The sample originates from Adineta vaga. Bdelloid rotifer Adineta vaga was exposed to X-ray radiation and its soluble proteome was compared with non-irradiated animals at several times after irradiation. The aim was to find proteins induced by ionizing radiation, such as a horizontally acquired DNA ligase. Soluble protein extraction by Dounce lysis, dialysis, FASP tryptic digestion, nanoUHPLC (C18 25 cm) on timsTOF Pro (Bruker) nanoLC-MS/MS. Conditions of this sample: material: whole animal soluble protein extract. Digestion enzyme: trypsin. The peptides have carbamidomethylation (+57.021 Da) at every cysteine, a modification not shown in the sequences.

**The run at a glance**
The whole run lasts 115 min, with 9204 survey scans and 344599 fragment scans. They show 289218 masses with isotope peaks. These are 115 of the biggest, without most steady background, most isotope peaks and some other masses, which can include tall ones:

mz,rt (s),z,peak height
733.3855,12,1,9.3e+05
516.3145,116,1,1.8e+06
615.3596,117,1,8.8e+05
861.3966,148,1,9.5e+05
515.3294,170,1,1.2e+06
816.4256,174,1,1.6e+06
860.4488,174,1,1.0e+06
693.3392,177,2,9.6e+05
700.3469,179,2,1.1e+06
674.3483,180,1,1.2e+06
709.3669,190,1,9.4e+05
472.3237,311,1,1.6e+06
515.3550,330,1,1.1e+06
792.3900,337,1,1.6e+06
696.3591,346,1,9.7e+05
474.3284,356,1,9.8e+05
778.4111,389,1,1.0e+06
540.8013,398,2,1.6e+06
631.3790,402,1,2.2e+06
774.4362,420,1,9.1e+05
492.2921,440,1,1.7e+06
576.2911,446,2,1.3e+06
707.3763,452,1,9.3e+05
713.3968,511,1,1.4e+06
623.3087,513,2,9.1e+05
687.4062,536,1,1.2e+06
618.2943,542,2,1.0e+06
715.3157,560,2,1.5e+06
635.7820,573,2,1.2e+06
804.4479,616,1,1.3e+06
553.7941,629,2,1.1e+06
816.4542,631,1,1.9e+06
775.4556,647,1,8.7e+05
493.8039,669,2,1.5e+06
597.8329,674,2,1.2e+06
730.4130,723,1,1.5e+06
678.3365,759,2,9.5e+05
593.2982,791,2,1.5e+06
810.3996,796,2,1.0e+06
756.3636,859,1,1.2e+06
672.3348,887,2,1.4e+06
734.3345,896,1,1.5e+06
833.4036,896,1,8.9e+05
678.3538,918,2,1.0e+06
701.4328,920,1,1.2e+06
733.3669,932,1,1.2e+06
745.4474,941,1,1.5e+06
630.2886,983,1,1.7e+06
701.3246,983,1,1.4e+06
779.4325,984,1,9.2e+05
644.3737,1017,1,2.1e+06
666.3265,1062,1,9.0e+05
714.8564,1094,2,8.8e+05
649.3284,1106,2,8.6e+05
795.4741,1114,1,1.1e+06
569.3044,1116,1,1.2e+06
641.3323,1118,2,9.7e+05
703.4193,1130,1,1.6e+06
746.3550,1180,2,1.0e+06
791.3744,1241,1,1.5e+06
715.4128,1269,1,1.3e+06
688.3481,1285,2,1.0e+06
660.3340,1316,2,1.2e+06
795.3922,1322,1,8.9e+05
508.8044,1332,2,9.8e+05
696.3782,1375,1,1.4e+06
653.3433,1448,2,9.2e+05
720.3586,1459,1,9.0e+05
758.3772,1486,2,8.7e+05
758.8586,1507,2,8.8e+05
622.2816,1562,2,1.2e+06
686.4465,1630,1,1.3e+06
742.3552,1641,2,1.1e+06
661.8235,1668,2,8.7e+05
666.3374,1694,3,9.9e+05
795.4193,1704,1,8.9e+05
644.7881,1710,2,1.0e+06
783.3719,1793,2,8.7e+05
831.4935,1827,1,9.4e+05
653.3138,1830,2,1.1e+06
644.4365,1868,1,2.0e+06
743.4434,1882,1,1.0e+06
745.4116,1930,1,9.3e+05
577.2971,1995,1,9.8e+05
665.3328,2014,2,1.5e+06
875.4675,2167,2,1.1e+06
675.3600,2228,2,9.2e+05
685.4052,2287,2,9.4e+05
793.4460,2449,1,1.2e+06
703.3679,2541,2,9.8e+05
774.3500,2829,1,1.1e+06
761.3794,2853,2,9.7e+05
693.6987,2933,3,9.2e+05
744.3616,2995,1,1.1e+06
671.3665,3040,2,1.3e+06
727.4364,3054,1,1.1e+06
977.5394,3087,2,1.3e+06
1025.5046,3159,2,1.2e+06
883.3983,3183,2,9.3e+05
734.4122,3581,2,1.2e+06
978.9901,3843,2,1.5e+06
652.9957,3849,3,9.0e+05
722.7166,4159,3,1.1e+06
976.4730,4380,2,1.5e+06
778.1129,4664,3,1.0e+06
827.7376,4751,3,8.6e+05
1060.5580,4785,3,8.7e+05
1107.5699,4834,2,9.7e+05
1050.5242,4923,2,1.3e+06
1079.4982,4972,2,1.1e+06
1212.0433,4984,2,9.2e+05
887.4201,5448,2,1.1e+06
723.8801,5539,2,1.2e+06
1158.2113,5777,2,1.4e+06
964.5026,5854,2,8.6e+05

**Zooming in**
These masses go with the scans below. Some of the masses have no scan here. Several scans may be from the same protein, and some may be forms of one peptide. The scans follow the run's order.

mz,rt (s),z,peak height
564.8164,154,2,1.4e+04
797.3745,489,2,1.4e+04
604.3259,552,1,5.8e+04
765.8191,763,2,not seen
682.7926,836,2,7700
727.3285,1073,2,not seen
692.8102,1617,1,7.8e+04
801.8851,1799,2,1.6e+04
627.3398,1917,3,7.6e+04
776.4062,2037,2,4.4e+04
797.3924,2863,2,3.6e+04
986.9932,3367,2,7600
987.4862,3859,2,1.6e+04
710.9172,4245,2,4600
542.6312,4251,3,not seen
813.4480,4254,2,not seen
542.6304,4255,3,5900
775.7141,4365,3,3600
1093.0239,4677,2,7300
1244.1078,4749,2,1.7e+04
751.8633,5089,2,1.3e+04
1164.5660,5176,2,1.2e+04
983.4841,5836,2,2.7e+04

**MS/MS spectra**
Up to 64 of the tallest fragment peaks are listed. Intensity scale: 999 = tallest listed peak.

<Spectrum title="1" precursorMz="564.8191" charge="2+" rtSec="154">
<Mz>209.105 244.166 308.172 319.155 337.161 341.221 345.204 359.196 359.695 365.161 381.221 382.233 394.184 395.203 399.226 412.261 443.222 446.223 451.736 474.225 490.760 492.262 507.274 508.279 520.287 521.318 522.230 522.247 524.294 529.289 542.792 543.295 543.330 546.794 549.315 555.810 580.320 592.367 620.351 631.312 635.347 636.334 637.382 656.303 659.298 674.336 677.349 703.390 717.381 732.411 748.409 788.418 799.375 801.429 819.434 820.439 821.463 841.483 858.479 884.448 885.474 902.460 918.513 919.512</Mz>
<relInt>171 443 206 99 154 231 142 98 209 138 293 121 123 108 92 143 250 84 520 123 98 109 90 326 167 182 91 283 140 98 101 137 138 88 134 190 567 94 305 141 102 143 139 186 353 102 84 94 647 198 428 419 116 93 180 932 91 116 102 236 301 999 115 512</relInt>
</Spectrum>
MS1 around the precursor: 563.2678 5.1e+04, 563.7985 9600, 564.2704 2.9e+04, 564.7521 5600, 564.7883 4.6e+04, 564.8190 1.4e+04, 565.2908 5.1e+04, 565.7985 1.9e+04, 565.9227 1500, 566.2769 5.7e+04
Fragment assignments: y8 902.460, y6 717.381, y5 580.320, y8 2+ 451.736, y2 244.166, b7 748.409, y7 788.418, y9 2+ 508.279, b6 620.351, b8 885.474, y3 381.221, y8-NH3 2+ 443.222, b3 341.221, prec-H2O 2+ 555.810, a5 521.318, int AH 209.105, int HAQ 337.161, b4 412.261, b5 549.315, int HAQH 474.225, int NAHA 394.184, y4-NH3 492.262, y6 2+ 359.196
Likeliest peptide: LINAHAQHPK - tentative; or IINAHAQHPK - tentative
The sequence fits with Ile and with Leu.

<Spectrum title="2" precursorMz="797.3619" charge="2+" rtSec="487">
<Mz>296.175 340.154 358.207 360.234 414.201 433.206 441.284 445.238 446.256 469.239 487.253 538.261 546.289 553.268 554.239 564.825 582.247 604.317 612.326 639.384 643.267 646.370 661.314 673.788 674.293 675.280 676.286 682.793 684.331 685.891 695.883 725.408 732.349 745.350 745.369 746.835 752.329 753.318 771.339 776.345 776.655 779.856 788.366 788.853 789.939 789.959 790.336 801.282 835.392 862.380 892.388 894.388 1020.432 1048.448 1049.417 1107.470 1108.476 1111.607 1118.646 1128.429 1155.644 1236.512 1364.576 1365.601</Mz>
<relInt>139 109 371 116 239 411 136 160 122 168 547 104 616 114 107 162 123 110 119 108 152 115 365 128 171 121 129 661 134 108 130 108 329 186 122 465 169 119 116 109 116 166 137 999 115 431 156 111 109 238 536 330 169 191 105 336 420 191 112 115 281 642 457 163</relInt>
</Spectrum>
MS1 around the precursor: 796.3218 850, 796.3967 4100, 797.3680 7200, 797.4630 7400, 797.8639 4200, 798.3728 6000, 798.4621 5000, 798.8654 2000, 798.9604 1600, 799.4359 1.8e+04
Fragment assignments: prec-NH3 2+ 788.853, y11 2+ 682.793, y10 1236.512, y4 546.289, b4 487.253, y7 892.388, y12 2+ 746.835, y11 1364.576, y9 isotope 1108.476, y3 433.206, b3 358.207, y5 661.314, y9 1107.470, y6 732.349, b7 862.380, b9 1048.448, y11-H2O 2+ isotope 674.293, y8 1020.432, b4-H2O 469.239, prec-H2O 2+ 788.366, b6-H2O 684.331, y11-H2O 2+ 673.788, y9 2+ 554.239
Likeliest peptide: TKQESQCADLEER - confident

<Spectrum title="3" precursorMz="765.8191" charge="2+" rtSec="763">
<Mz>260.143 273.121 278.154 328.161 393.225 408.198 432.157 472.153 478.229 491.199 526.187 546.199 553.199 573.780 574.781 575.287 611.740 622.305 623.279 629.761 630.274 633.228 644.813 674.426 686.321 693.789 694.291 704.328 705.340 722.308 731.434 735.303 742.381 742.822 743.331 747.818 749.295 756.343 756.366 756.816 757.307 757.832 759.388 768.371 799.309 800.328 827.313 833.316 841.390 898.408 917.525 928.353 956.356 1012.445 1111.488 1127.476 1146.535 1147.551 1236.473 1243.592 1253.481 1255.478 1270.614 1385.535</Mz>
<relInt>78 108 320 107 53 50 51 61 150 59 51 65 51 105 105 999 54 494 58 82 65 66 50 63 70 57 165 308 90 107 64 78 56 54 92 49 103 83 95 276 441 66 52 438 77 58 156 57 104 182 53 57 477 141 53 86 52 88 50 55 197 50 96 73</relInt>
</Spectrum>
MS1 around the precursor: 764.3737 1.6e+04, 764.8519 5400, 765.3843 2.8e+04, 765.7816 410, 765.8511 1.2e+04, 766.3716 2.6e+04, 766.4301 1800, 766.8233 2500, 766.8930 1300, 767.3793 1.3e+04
Fragment assignments: y5 575.287, b10 956.356, prec-NH3 2+ 757.307, y2 278.154, y6 704.328, prec-H2O 2+ 756.816, b13 1253.481, y8 898.408, b9 827.313, y4 478.229, y9 1012.445, b4 273.121, y14 2+ 722.308, y7 841.390, y10 1127.476, y11 2+ 629.761, y2-H2O 260.143, a9 799.309, y6-H2O 686.321, b7 633.228, y13 2+ 693.789, a10 928.353, int AMDN 432.157, b13-NH3 1236.473
Likeliest peptide: SGGAMDNGHEPAEMK - confident

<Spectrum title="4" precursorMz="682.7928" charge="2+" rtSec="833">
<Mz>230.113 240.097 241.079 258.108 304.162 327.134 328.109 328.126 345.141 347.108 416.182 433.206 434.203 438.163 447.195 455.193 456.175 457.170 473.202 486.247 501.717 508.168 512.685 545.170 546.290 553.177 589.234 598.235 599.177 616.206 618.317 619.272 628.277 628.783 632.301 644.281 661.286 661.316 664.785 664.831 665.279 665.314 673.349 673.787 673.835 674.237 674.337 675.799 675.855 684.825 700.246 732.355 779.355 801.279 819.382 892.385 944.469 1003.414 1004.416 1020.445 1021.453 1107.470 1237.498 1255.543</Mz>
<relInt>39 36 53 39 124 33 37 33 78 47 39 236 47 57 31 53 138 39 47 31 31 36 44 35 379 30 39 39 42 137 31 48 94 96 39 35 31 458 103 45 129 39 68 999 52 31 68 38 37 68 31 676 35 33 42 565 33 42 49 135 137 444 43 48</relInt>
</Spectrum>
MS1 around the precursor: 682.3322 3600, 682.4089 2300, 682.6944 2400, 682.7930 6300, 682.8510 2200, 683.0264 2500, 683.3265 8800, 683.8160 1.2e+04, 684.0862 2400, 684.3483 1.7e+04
Compared with scan 2, this peptide measures about 229.14 Da lighter. Shared peaks include scan 2's y3, y4, y5, y6, y7, y8 and y9. Moved by the same mass: scan 2's b4 to 258.108 (b2 here).
Fragment assignments: prec-H2O 2+ 673.787, y6 732.355, y7 892.385, y5 661.316, y9 1107.470, y4 546.290, y3 433.206, b4-NH3 456.175, b5-NH3 616.206, y8 isotope 1021.453, y8 1020.445, y2 304.162, b3 345.141, b2-NH3 241.079, b4-H2O 455.193, y8-NH3 isotope 1004.416, b4 473.202, y8-NH3 1003.414, b2 258.108, y3-NH3 416.182, a2 230.113, b2-H2O 240.097, b3-H2O 327.134, b7-H2O 801.279, y8-H2O 2+ 501.717
Likeliest peptide: QESQCADLEER - confident

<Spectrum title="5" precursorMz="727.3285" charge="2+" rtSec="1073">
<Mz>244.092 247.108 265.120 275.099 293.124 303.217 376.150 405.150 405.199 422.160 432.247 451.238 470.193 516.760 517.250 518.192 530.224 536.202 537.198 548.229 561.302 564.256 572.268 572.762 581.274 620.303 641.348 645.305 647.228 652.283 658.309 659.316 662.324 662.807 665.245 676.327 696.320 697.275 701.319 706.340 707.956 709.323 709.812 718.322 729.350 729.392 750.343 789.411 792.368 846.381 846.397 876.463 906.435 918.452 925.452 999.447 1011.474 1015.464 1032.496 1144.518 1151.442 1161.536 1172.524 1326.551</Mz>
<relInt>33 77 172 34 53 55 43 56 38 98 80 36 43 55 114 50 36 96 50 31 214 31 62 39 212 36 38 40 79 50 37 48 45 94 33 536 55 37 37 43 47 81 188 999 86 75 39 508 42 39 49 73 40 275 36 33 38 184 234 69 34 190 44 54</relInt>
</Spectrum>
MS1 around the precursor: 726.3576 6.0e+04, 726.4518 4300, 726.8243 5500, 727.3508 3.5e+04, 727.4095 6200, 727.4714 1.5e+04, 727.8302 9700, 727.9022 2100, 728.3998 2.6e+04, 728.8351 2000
Fragment assignments: prec-H2O 2+ 718.322, y5 676.327, y6 789.411, y7 918.452, y8 1032.496, y4 561.302, y9 2+ 581.274, y9 1161.536, y8-NH3 1015.464, a2 265.120, b3 422.160, b4 536.202, y10 2+ 662.807, b5-H2O 647.228, y9-NH3 1144.518, y9-H2O 2+ 572.268, y2 303.217, y8 2+ 516.760, b4-H2O 518.192, y9-NH3 2+ 572.762, y5-H2O 658.309, int DEER 530.224, b2-H2O 275.099, b9 1151.442, int EN 244.092, b5 665.245
Likeliest peptide: EYENELDEERK - confident

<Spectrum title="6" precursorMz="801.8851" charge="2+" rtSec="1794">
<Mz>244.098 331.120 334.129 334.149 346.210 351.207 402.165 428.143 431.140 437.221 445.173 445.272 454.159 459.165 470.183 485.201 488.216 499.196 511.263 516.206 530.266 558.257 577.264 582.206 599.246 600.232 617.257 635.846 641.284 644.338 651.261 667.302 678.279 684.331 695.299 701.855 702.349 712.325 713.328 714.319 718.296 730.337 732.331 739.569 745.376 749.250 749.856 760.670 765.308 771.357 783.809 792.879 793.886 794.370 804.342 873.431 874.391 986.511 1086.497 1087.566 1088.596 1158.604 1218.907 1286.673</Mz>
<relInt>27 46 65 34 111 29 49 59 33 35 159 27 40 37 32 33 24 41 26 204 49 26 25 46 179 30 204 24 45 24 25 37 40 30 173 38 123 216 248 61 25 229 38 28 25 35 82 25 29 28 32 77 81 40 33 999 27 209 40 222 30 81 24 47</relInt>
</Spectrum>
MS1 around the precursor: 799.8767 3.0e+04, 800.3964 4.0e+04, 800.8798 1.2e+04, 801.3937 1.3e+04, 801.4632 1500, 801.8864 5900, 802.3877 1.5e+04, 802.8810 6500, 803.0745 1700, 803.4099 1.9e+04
Fragment assignments: y8 873.431, b7 730.337, y10 1087.566, b7-H2O 712.325, y9 986.511, b6 617.257, b5 516.206, b6-H2O 599.246, b4 445.173, a7 702.349, y3 346.210, y11 1158.604, prec-H2O 2+ 792.879, b4-NH3 428.143, int SDQA 402.165, y12 1286.673, y8 2+ 437.221, b6-NH3 600.232, y4 445.272, y6-NH3 644.338
Likeliest peptide: NSDQATLPDDTVAQK - confident

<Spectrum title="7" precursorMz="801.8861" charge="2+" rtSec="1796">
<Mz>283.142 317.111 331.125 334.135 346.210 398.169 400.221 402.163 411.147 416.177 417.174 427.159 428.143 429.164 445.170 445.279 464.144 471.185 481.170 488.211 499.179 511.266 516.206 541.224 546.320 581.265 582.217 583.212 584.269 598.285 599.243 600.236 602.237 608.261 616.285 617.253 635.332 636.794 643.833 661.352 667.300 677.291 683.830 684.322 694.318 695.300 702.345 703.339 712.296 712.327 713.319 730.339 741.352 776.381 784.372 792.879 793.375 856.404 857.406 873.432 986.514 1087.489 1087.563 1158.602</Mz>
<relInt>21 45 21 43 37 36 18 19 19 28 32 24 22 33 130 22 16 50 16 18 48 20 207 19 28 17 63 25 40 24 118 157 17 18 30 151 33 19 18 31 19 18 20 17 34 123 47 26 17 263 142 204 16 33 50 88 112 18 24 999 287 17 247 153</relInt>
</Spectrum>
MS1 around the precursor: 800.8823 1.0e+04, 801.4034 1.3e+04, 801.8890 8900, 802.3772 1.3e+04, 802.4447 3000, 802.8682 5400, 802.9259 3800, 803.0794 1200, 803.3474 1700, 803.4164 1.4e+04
The same precursor as scan 6 and at about the same time. Recurring here: scan 6's b6, b7, y3, y4, y8, y9, y10 and y11.
Fragment assignments: y8 873.432, y9 986.514, b7-H2O 712.327, y10 1087.563, b5 516.206, b7 730.339, y11 1158.602, b6 617.253, b7-NH3 713.319, b4 445.170, b6-H2O 599.243, prec-NH3 2+ 793.375, prec-H2O 2+ 792.879, b5-NH3 499.179, a7 702.345, b3 317.111, y3 346.210, y7 776.381, int PDDT 429.164, a4 417.174, y6 661.352, y5 546.320, int DQAT 416.177, b4-H2O 427.159, y4 445.279, b4-NH3 428.143, int SDQ 331.125, int SDQA 402.163, a5 488.211, y12 2+ 643.833, int TVAQ 400.221, y8-NH3 856.404
Likeliest peptide: NSDQATLPDDTVAQK - confident

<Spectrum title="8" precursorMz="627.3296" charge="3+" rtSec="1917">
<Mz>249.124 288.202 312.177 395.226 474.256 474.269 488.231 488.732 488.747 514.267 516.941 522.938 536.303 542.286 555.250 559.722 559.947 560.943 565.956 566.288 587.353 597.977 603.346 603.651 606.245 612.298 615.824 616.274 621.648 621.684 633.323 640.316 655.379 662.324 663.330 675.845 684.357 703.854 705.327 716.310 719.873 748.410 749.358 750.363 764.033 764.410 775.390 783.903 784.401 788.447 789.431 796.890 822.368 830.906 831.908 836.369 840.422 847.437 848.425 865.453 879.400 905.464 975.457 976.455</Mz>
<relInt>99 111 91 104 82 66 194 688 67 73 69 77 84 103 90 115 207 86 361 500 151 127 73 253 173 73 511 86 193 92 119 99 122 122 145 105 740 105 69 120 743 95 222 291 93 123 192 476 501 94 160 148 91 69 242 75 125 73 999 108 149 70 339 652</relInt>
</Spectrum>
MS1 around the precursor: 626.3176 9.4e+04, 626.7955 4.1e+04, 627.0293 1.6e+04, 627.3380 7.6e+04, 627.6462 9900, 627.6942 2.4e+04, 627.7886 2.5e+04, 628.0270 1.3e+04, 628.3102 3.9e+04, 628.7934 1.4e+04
Fragment assignments: y15 2+ 848.425, y13 2+ 719.873, y12 2+ 684.357, y11 2+ 615.824, y14 2+ isotope 784.401, y14 2+ 783.903, y16 3+ 603.651, prec-NH3 3+ 621.648, y14-NH3 2+ 775.390, y5 587.353, b15 2+ 796.890, y2 288.202, y12-NH3 2+ 675.845, b13 2+ 703.854, b8 822.368, y14 3+ 522.938, y4 474.269
Likeliest peptide: ALEQAHGDRESVIGELR - confident

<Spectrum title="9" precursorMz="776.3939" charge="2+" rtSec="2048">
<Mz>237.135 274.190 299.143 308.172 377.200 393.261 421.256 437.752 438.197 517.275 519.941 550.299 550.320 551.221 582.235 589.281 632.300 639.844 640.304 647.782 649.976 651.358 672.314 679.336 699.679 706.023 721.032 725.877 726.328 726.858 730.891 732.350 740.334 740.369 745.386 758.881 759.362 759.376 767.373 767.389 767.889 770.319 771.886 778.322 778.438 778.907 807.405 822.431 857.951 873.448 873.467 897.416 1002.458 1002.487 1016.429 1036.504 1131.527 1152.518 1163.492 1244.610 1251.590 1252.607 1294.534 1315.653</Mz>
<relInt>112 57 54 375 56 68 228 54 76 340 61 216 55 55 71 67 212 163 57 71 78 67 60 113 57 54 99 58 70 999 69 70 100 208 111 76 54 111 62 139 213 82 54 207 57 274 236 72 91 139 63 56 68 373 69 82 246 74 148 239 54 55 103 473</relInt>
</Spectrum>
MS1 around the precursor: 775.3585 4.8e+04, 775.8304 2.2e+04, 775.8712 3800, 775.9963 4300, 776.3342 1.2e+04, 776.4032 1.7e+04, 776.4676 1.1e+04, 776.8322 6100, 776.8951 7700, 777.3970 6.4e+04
Fragment assignments: y12 2+ 726.858, y11 1315.653, b3 308.172, y8 1002.487, y4 517.275, y9 1131.527, y10 1244.610, b7 807.405, b4 421.256, b5 550.299, prec-NH3 2+ 767.889, y5 632.300, prec-H2O 2+ 767.389, y7 873.448, b6 679.336, b2 237.135, y6 745.386, a4 393.261, y2 274.190
Likeliest peptide: VHALEEQLDNEVR - confident

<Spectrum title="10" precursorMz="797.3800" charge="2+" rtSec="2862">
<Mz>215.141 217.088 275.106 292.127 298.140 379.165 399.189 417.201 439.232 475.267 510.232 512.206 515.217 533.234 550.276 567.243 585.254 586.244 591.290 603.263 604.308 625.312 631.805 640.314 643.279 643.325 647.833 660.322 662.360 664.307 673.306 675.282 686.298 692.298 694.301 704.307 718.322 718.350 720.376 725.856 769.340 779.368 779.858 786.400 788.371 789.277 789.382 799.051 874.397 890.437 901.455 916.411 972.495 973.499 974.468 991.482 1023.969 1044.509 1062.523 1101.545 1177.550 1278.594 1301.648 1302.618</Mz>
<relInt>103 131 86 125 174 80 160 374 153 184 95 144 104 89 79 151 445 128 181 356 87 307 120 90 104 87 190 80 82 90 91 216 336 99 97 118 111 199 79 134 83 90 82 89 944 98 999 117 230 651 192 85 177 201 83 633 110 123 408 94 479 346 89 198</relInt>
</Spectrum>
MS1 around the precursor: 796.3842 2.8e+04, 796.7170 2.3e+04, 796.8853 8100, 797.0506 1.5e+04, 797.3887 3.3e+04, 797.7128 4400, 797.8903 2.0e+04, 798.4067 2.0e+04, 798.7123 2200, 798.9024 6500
Fragment assignments: y7 789.382, prec-H2O 2+ 788.371, y8 890.437, y9 991.482, y11 1177.550, b6-H2O 585.254, y10 1062.523, b4 417.201, b6 603.263, y12 1278.594, b7-H2O 686.298, y6 718.350, y4 475.267, b3-H2O 298.140, b4-H2O 399.189, y10-H2O 1044.509, b7 704.307, int IT 215.141, y5 604.308, y9-NH3 974.468
Likeliest peptide: DSITDATTANEWAAK - confident

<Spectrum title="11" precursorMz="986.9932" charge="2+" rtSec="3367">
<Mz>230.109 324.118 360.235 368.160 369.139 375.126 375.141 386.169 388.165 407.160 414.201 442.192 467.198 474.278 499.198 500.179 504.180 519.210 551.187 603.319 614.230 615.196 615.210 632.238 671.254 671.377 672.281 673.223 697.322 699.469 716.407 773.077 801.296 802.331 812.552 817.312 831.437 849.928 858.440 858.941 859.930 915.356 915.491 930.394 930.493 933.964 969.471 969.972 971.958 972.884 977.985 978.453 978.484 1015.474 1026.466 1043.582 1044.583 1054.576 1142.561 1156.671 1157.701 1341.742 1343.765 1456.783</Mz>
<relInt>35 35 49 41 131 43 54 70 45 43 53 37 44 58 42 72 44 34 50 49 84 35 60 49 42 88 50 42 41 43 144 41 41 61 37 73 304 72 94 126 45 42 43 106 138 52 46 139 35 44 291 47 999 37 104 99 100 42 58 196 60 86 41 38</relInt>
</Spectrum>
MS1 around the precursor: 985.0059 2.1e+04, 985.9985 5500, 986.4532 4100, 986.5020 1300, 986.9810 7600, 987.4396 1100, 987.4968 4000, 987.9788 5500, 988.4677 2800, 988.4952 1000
Fragment assignments: prec-NH3 2+ 978.484, y7 831.437, prec-H2O 2+ 977.985, y10 1156.671, y6 716.407, y8 930.493, b3-NH3 369.139, y15 2+ isotope 858.941, b8 930.394, b9-NH3 1026.466, y9 isotope 1044.583, y9 1043.582, y15 2+ 858.440, y12 2+ 671.377, y12 1341.742, b5-H2O 614.230, b7 817.312, y15-NH3 2+ 849.928, b4-NH3 500.179, b3 386.169, b5-NH3 615.210, y4 474.278, b10 1142.561, int DGQL 414.201, b5 632.238, y3 360.235, y5 603.319, int EQMD 504.180, b4-H2O 499.198, b6-H2O 671.254, b3-H2O 368.160, y13 1456.783, a2 230.109
Likeliest peptide: QEQMDGQLLVDLENGKR - confident

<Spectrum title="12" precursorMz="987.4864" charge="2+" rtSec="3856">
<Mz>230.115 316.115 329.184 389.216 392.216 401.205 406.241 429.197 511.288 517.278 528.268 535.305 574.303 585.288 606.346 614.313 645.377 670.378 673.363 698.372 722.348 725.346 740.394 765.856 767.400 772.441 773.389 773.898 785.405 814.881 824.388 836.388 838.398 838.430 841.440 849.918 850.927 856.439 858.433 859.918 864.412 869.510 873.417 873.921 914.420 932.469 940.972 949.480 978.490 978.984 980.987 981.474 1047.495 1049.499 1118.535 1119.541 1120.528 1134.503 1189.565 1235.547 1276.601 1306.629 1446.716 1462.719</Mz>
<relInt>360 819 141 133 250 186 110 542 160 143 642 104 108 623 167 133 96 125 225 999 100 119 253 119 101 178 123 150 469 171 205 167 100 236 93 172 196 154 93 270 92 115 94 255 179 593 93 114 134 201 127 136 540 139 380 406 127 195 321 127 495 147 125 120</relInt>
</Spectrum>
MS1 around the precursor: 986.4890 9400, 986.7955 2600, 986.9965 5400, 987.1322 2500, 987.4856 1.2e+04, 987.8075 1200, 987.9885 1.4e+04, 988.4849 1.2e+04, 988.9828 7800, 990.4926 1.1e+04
Fragment assignments: b7 698.372, b3 316.115, b5 528.268, b6 585.288, y9 932.469, b4 429.197, y10 1047.495, y13 1276.601, b8 785.405, y11 isotope 1119.541, y11 1118.535, int SAA 230.115, y12 1189.565, b9-H2O 838.430, prec-NH3 2+ 978.984, a4 401.205, y6 606.346, b9 856.439, int GLSA 329.184, prec-H2O 2+ 978.490, a7 670.378, y15 1446.716, y16 2+ 773.389, y5 535.305, b8-H2O 767.400
Likeliest peptide: DAEIVGLSAADPNDATSSLK - confident

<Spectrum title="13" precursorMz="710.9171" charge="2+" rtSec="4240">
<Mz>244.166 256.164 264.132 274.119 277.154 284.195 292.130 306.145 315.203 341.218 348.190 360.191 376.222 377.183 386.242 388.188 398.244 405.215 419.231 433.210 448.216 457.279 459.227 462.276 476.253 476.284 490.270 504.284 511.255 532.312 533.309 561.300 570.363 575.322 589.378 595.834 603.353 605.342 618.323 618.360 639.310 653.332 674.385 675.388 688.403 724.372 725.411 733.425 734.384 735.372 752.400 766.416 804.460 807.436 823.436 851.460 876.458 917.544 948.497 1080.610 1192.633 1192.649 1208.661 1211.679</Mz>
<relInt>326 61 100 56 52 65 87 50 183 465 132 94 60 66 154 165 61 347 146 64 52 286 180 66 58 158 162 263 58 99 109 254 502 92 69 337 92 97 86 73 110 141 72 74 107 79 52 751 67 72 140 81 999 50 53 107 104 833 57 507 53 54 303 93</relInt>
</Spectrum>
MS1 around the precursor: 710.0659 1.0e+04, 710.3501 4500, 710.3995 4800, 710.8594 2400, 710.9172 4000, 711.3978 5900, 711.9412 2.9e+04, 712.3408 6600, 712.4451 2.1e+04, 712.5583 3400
Fragment assignments: y8 804.460, y9 917.544, y7 733.425, y10 1080.610, y6 570.363, b3 341.218, int IQY 405.215, y2 244.166, y11 1208.661, y5 457.279, b4 504.284, y3 315.203, a4 476.284, y4 386.242, int AYIA 419.231, int YLA 348.190, b6 688.403, b7 851.460, int QY 292.130, int IAA 256.164, int YLAY 511.255, int QYLA 476.253, int YL 277.154
Likeliest peptide: VIQYLAYIAAAPK - confident

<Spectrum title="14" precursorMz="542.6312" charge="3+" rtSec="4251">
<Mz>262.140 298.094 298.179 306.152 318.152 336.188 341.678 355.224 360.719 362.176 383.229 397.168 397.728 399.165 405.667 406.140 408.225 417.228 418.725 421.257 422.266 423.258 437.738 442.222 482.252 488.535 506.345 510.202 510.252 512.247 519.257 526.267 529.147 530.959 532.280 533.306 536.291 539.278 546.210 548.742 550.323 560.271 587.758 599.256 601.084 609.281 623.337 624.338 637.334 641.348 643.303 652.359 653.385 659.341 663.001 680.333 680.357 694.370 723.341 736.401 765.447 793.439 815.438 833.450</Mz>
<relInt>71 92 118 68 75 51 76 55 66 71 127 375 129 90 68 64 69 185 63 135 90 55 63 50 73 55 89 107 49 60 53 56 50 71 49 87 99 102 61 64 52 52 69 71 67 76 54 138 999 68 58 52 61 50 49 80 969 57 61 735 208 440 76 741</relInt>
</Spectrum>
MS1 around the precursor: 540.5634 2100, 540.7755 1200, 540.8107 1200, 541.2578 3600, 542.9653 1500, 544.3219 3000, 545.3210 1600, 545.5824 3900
Fragment assignments: y5 637.334, b6 680.357, y7 833.450, y6 736.401, b7 793.439, b3 397.168, a7 765.447, y7 2+ 417.228, y3 421.257, int PVT 298.179, y4 536.291, y7-H2O 815.438, a4 482.252, y7-H2O 2+ 408.225, b5 623.337, y4-NH3 519.257, int PVTDF 560.271, a6 652.359, int PVTDFV 659.341, b4 510.252
Likeliest peptide: VCHLLGIPVTDFVR - confident

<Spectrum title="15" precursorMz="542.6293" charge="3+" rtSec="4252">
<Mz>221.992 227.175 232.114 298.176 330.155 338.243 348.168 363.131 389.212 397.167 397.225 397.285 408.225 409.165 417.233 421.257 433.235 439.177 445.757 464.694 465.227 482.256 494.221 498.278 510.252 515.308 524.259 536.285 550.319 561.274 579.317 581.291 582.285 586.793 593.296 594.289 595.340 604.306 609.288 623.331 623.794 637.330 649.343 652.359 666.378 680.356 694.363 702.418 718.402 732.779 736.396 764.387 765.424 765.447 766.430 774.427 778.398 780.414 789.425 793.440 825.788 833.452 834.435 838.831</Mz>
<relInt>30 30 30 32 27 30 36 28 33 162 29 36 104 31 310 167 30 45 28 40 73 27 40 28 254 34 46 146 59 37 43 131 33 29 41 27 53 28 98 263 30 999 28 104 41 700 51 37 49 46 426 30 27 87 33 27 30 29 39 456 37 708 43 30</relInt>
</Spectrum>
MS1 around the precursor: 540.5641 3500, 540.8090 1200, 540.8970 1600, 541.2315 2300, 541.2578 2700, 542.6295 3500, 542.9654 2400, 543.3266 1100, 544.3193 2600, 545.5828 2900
Same precursor as scan 14 and at about the same time. The peaks in common include that scan's b6, b7, y3, y4, y5, y6, y7 and y7 2+.
Fragment assignments: y5 637.330, y7 833.452, b6 680.356, b7 793.440, y6 736.396, y7 2+ 417.233, b5 623.331, b4 510.252, y3 421.257, b3 397.167, y4 536.285, y7-H2O 2+ 408.225, a6 652.359, a7 765.447, y10-NH3 2+ 550.319, a5 595.340, y6-H2O 718.402, int LLGI 397.285, int PVT 298.176, int LL 227.175, a2 232.114, b7 2+ 397.225, b8 2+ 445.757, a4 482.256
Likeliest peptide: VCHLLGIPVTDFVR - fairly confident

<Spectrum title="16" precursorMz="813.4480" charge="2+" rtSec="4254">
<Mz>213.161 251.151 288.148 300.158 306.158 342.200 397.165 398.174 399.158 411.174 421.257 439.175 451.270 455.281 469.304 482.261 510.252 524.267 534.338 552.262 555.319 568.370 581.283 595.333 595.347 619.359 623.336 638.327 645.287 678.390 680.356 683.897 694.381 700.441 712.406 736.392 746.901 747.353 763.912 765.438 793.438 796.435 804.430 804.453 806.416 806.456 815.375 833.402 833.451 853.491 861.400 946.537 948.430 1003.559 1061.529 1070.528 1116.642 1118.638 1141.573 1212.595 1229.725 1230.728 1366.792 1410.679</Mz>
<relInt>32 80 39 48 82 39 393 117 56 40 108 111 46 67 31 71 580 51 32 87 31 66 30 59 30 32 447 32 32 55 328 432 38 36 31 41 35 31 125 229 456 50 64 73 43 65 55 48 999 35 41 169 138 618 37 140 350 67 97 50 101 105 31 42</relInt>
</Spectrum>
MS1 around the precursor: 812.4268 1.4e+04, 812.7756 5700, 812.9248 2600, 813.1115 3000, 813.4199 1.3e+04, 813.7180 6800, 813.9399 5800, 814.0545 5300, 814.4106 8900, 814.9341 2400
Same neutral mass as scan 14, in a different charge state and at about the same time. Shared peaks include that scan's b3, b4, b5, b6, b7, y3 and y7.
Fragment assignments: y7 833.451, y9 1003.559, b4 510.252, b7 793.438, b5 623.336, y12 2+ 683.897, b3 397.165, y10 1116.642, b6 680.356, y8 946.537, y13 2+ 763.912, y3 421.257, y11 isotope 1230.728, y11 1229.725, int HL 251.151, int CHLL 524.267, y12 1366.792
Likeliest peptide: VCHLLGIPVTDFVR - confident

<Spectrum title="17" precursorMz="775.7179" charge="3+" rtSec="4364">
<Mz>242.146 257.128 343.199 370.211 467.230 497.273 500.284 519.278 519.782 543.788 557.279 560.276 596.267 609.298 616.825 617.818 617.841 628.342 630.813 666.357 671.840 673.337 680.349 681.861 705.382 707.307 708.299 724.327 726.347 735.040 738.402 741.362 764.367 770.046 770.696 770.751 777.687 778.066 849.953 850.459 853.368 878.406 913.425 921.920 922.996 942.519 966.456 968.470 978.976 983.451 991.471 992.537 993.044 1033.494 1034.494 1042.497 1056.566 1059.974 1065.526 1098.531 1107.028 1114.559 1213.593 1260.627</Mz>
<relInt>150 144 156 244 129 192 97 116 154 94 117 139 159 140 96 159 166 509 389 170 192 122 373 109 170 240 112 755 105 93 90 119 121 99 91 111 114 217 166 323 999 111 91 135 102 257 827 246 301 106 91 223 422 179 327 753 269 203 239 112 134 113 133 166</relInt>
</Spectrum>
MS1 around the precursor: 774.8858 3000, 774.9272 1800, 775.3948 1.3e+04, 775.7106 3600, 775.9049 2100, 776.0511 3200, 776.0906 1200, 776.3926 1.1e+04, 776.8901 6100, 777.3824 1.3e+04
Fragment assignments: y6 853.368, y7 966.456, y5 724.327, y16 2+ 1042.497, b10 2+ 630.813, b11 2+ 680.349, b3 370.211, y5-NH3 707.307, y8 1065.526, b11-NH3 2+ 671.840, y16-H2O 2+ 1033.494, b10 1260.627, y4 596.267, b2 242.146, y14 2+ 921.920, y3 467.230, b9 2+ 557.279, prec-NH3 3+ 770.046, y14-NH3 2+ 913.425
Likeliest peptide: LQQLFNHTMFVLEQEEYR - confident

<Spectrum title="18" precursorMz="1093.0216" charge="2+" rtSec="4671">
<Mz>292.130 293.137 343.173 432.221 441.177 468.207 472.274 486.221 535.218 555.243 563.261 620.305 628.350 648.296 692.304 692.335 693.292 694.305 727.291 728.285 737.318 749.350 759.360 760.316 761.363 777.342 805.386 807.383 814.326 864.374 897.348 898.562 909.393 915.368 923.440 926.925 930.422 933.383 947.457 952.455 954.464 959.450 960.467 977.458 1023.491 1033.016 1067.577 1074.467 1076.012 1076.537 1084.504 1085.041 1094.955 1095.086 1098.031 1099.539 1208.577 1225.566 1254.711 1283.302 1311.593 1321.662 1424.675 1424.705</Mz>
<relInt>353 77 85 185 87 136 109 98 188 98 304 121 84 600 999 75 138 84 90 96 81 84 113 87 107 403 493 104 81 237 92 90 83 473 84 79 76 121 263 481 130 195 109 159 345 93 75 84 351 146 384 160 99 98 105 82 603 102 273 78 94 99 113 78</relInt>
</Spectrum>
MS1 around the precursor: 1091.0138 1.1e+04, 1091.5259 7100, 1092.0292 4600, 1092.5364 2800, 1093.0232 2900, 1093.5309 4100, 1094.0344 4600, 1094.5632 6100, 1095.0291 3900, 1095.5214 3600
Fragment assignments: y5 692.304, y10 1208.577, b5 648.296, y6 805.386, y7 952.455, b6 777.342, prec-NH3 2+ 1084.504, b2 292.130, y8 1023.491, y4 563.261, y16 2+ 947.457, b7 864.374, b8-H2O 959.450, b4 535.218, y3 432.221, b8 977.458, a5 620.305, y11 1321.662, int QDIE 486.221, b6-NH3 760.316, a6 749.350, b9-NH3 1074.467
Likeliest peptide: YQQDIESINAAFIEMEQR - confident

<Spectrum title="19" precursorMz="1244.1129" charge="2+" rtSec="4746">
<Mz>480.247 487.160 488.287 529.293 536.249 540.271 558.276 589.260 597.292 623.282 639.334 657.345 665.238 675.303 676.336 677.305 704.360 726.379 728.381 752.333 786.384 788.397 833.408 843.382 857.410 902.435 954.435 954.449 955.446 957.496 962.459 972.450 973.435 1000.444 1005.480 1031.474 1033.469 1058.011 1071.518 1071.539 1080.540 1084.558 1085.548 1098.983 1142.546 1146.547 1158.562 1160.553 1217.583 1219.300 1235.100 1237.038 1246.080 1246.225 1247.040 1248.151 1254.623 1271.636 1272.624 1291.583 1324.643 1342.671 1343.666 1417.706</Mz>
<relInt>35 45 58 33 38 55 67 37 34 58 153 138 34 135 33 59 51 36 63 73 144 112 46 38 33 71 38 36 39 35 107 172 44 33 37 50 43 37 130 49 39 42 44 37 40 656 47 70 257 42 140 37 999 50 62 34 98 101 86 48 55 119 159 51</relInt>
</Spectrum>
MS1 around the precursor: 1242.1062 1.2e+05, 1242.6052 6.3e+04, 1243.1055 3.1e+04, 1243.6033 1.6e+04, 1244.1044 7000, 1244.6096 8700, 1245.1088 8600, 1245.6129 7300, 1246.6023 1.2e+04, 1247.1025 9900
Fragment assignments: y5 675.303, y6 788.397, y10-H2O 1254.623, y10 1272.624, y7 902.435, b7 728.381, y8 1031.474, b10 1084.558
Likeliest peptide: AVAMLNQDIQELQENLQEENR picked at isotope +2 - fairly confident

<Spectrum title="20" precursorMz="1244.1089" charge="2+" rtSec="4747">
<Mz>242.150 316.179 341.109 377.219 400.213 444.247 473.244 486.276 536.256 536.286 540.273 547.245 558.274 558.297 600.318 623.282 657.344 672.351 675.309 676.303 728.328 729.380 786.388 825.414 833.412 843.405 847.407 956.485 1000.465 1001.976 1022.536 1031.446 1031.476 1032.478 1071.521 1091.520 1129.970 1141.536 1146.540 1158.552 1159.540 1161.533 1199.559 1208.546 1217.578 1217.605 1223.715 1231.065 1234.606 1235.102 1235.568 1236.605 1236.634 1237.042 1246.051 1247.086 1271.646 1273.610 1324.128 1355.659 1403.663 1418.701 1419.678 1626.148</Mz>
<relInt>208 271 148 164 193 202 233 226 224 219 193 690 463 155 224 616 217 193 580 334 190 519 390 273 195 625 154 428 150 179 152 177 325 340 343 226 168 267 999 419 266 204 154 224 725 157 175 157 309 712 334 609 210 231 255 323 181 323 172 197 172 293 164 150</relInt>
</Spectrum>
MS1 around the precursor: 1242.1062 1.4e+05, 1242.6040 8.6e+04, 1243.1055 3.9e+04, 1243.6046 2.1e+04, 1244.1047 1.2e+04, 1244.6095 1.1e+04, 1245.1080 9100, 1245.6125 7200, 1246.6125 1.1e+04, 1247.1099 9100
Fragment assignments: prec-NH3 2+ isotope 1235.102, y4 547.245, b8 843.405, y5 675.309, b9 956.485, y8 isotope 1032.478, y8 1031.476, prec-NH3 2+ 1234.606, y9-H2O 1141.536, y9 1159.540, b5 486.276, b6 600.318, b3 242.150, y16 2+ 1000.465
Likeliest peptide: AVAMLNQDIQELQENLQEENR picked at isotope +2 - fairly confident

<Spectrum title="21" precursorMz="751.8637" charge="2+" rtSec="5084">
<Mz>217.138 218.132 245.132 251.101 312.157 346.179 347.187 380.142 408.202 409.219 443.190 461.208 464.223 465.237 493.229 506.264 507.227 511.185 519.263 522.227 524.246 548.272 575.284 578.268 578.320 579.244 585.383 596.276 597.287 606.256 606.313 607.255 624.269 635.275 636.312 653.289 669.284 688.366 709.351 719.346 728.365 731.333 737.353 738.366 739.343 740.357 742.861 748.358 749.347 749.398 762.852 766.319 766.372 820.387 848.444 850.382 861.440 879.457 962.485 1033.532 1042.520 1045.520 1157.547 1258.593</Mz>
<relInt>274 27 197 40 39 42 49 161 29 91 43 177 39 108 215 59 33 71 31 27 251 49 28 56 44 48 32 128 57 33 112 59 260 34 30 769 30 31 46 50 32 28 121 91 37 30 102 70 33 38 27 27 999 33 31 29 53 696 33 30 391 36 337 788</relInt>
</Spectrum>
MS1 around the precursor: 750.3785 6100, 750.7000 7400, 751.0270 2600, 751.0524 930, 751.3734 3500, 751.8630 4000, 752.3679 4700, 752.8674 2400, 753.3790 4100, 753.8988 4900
Fragment assignments: y6 766.372, y10 1258.593, y5 653.289, y7 879.457, y8 1042.520, y9 1157.547, a2 217.138, b5 624.269, y4 524.246, int ITDY 493.229, b2 245.132, b4 461.208, int TDY 380.142, a5 596.276, b6 737.353, prec-H2O 2+ 742.861, y3 409.219, y6-H2O 748.358, y7-H2O 861.440, b6-H2O 719.346, b3 346.179, y5-H2O 635.275, b5-H2O 606.256, y6-NH3 749.347
Likeliest peptide: MITDYLLEDFSR - confident

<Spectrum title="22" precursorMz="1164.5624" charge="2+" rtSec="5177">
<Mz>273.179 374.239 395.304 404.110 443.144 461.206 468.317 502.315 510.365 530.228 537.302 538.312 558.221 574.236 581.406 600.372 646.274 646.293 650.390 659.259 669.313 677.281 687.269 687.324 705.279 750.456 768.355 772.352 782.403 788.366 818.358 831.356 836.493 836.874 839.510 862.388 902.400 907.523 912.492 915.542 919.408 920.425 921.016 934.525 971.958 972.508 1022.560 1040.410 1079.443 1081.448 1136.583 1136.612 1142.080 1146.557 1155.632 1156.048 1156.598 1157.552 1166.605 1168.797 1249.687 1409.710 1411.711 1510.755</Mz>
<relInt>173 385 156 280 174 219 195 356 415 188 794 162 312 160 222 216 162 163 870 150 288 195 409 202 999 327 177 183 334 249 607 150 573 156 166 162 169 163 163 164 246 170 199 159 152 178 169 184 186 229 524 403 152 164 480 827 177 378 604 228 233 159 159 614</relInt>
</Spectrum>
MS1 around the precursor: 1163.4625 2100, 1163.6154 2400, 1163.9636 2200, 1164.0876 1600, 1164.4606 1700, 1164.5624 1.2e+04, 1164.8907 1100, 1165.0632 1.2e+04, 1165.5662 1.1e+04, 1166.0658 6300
Fragment assignments: b6 705.279, y5 650.390, prec-NH3 2+ 1156.048, y4 537.302, y13 1510.755, b7 818.358, y7 836.493, y10 1136.583, b6-H2O 687.269, y3 374.239, b5-H2O 558.221, b8 919.408, y11 1249.687, int MSEL 461.206, a6 677.281, b9 1079.443, y9 1022.560, y8 907.523, y12 1409.710
Likeliest peptide: IEDMSELTCLNDASVLYNLK - confident

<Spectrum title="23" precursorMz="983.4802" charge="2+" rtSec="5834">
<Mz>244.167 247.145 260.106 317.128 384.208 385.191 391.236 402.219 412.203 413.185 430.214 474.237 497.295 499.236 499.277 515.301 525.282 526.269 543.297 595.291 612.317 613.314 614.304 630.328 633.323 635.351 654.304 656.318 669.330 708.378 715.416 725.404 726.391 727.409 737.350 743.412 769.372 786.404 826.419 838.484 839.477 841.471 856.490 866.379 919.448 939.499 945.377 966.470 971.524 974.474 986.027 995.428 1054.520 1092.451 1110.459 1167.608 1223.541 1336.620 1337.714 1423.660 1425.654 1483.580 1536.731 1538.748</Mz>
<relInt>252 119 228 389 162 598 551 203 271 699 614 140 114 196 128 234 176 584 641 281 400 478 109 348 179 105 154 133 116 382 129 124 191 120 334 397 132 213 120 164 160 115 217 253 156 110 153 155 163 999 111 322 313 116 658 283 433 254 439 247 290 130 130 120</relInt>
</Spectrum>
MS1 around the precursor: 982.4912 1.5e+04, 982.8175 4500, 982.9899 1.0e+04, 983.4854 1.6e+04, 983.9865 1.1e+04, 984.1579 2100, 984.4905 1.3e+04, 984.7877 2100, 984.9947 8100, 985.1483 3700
Fragment assignments: prec-H2O 2+ 974.474, b4-NH3 413.185, y8 1110.459, b5 543.297, b4 430.214, b5-NH3 526.269, y3 391.236, y9 1223.541, b6-H2O 612.317, b7 743.412, b3 317.128, b6 630.328, y5 737.350, y7 995.428, b4-H2O 412.203, y10 1336.620, y6 866.379, y2 244.167, y11 1423.660, a5 515.301, b2 260.106, b8 856.490, a4 402.219, b7-NH3 726.391, b5-H2O 525.282, b8-H2O 838.484, b9 971.524, b8-NH3 839.477, y15 2+ 919.448, y12 1536.731, a7 715.416, b7-H2O 725.404, y8-H2O 1092.451
Likeliest peptide: QMGILSLLDEECWFPK - confident

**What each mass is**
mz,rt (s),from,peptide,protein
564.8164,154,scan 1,LINAHAQHPK (I or L uncertain),Myosin heavy chain (A0A818J675)
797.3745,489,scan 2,TKQESQCADLEER,a variant or close relative of Myosin heavy chain (A0A818J675)
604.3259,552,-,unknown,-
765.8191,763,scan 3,SGGAMDNGHEPAEMK,a variant or close relative of Myosin heavy chain (A0A818J675)
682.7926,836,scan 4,QESQCADLEER,a variant or close relative of Myosin heavy chain (A0A818J675)
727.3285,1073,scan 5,EYENELDEERK,a variant or close relative of Myosin heavy chain (A0A818J675)
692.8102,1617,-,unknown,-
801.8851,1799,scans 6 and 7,NSDQATLPDDTVAQK,Myosin heavy chain (A0A818J675)
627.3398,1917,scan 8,ALEQAHGDRESVIGELR,a variant or close relative of Myosin heavy chain (A0A818J675)
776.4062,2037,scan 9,VHALEEQLDNEVR,a variant or close relative of Myosin heavy chain (A0A818J675)
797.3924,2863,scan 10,DSITDATTANEWAAK,Myosin heavy chain (A0A818J675)
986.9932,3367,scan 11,QEQMDGQLLVDLENGKR,a variant or close relative of Myosin heavy chain (A0A818J675)
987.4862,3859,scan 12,DAEIVGLSAADPNDATSSLK,a variant or close relative of Myosin heavy chain (A0A818J675)
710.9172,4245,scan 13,VIQYLAYIAAAPK,Myosin heavy chain (A0A818J675)
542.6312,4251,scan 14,VCHLLGIPVTDFVR,Myosin heavy chain (A0A818J675)
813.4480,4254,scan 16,VCHLLGIPVTDFVR,Myosin heavy chain (A0A818J675)
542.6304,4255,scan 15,VCHLLGIPVTDFVR,Myosin heavy chain (A0A818J675)
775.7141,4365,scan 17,LQQLFNHTMFVLEQEEYR,Myosin heavy chain (A0A818J675)
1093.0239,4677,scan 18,YQQDIESINAAFIEMEQR,a variant or close relative of Myosin heavy chain (A0A818J675)
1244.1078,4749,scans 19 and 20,AVAMLNQDIQELQENLQEENR picked at isotope +2,a variant or close relative of Myosin heavy chain (A0A818J675)
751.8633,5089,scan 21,MITDYLLEDFSR,Myosin heavy chain (A0A818J675)
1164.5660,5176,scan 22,IEDMSELTCLNDASVLYNLK,Myosin heavy chain (A0A818J675)
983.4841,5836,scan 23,QMGILSLLDEECWFPK,Myosin heavy chain (A0A818J675)

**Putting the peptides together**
- Scans 1, 2, 3, 4, 5, 6, 7, 8, 9, 10, 11, 12, 13, 14, 15, 16, 17, 18, 19, 20, 21, 22 and 23: 19 peptides of Myosin heavy chain (IZO911_LOCUS38356, A0A818J675, Adineta steineri) or of its close relatives.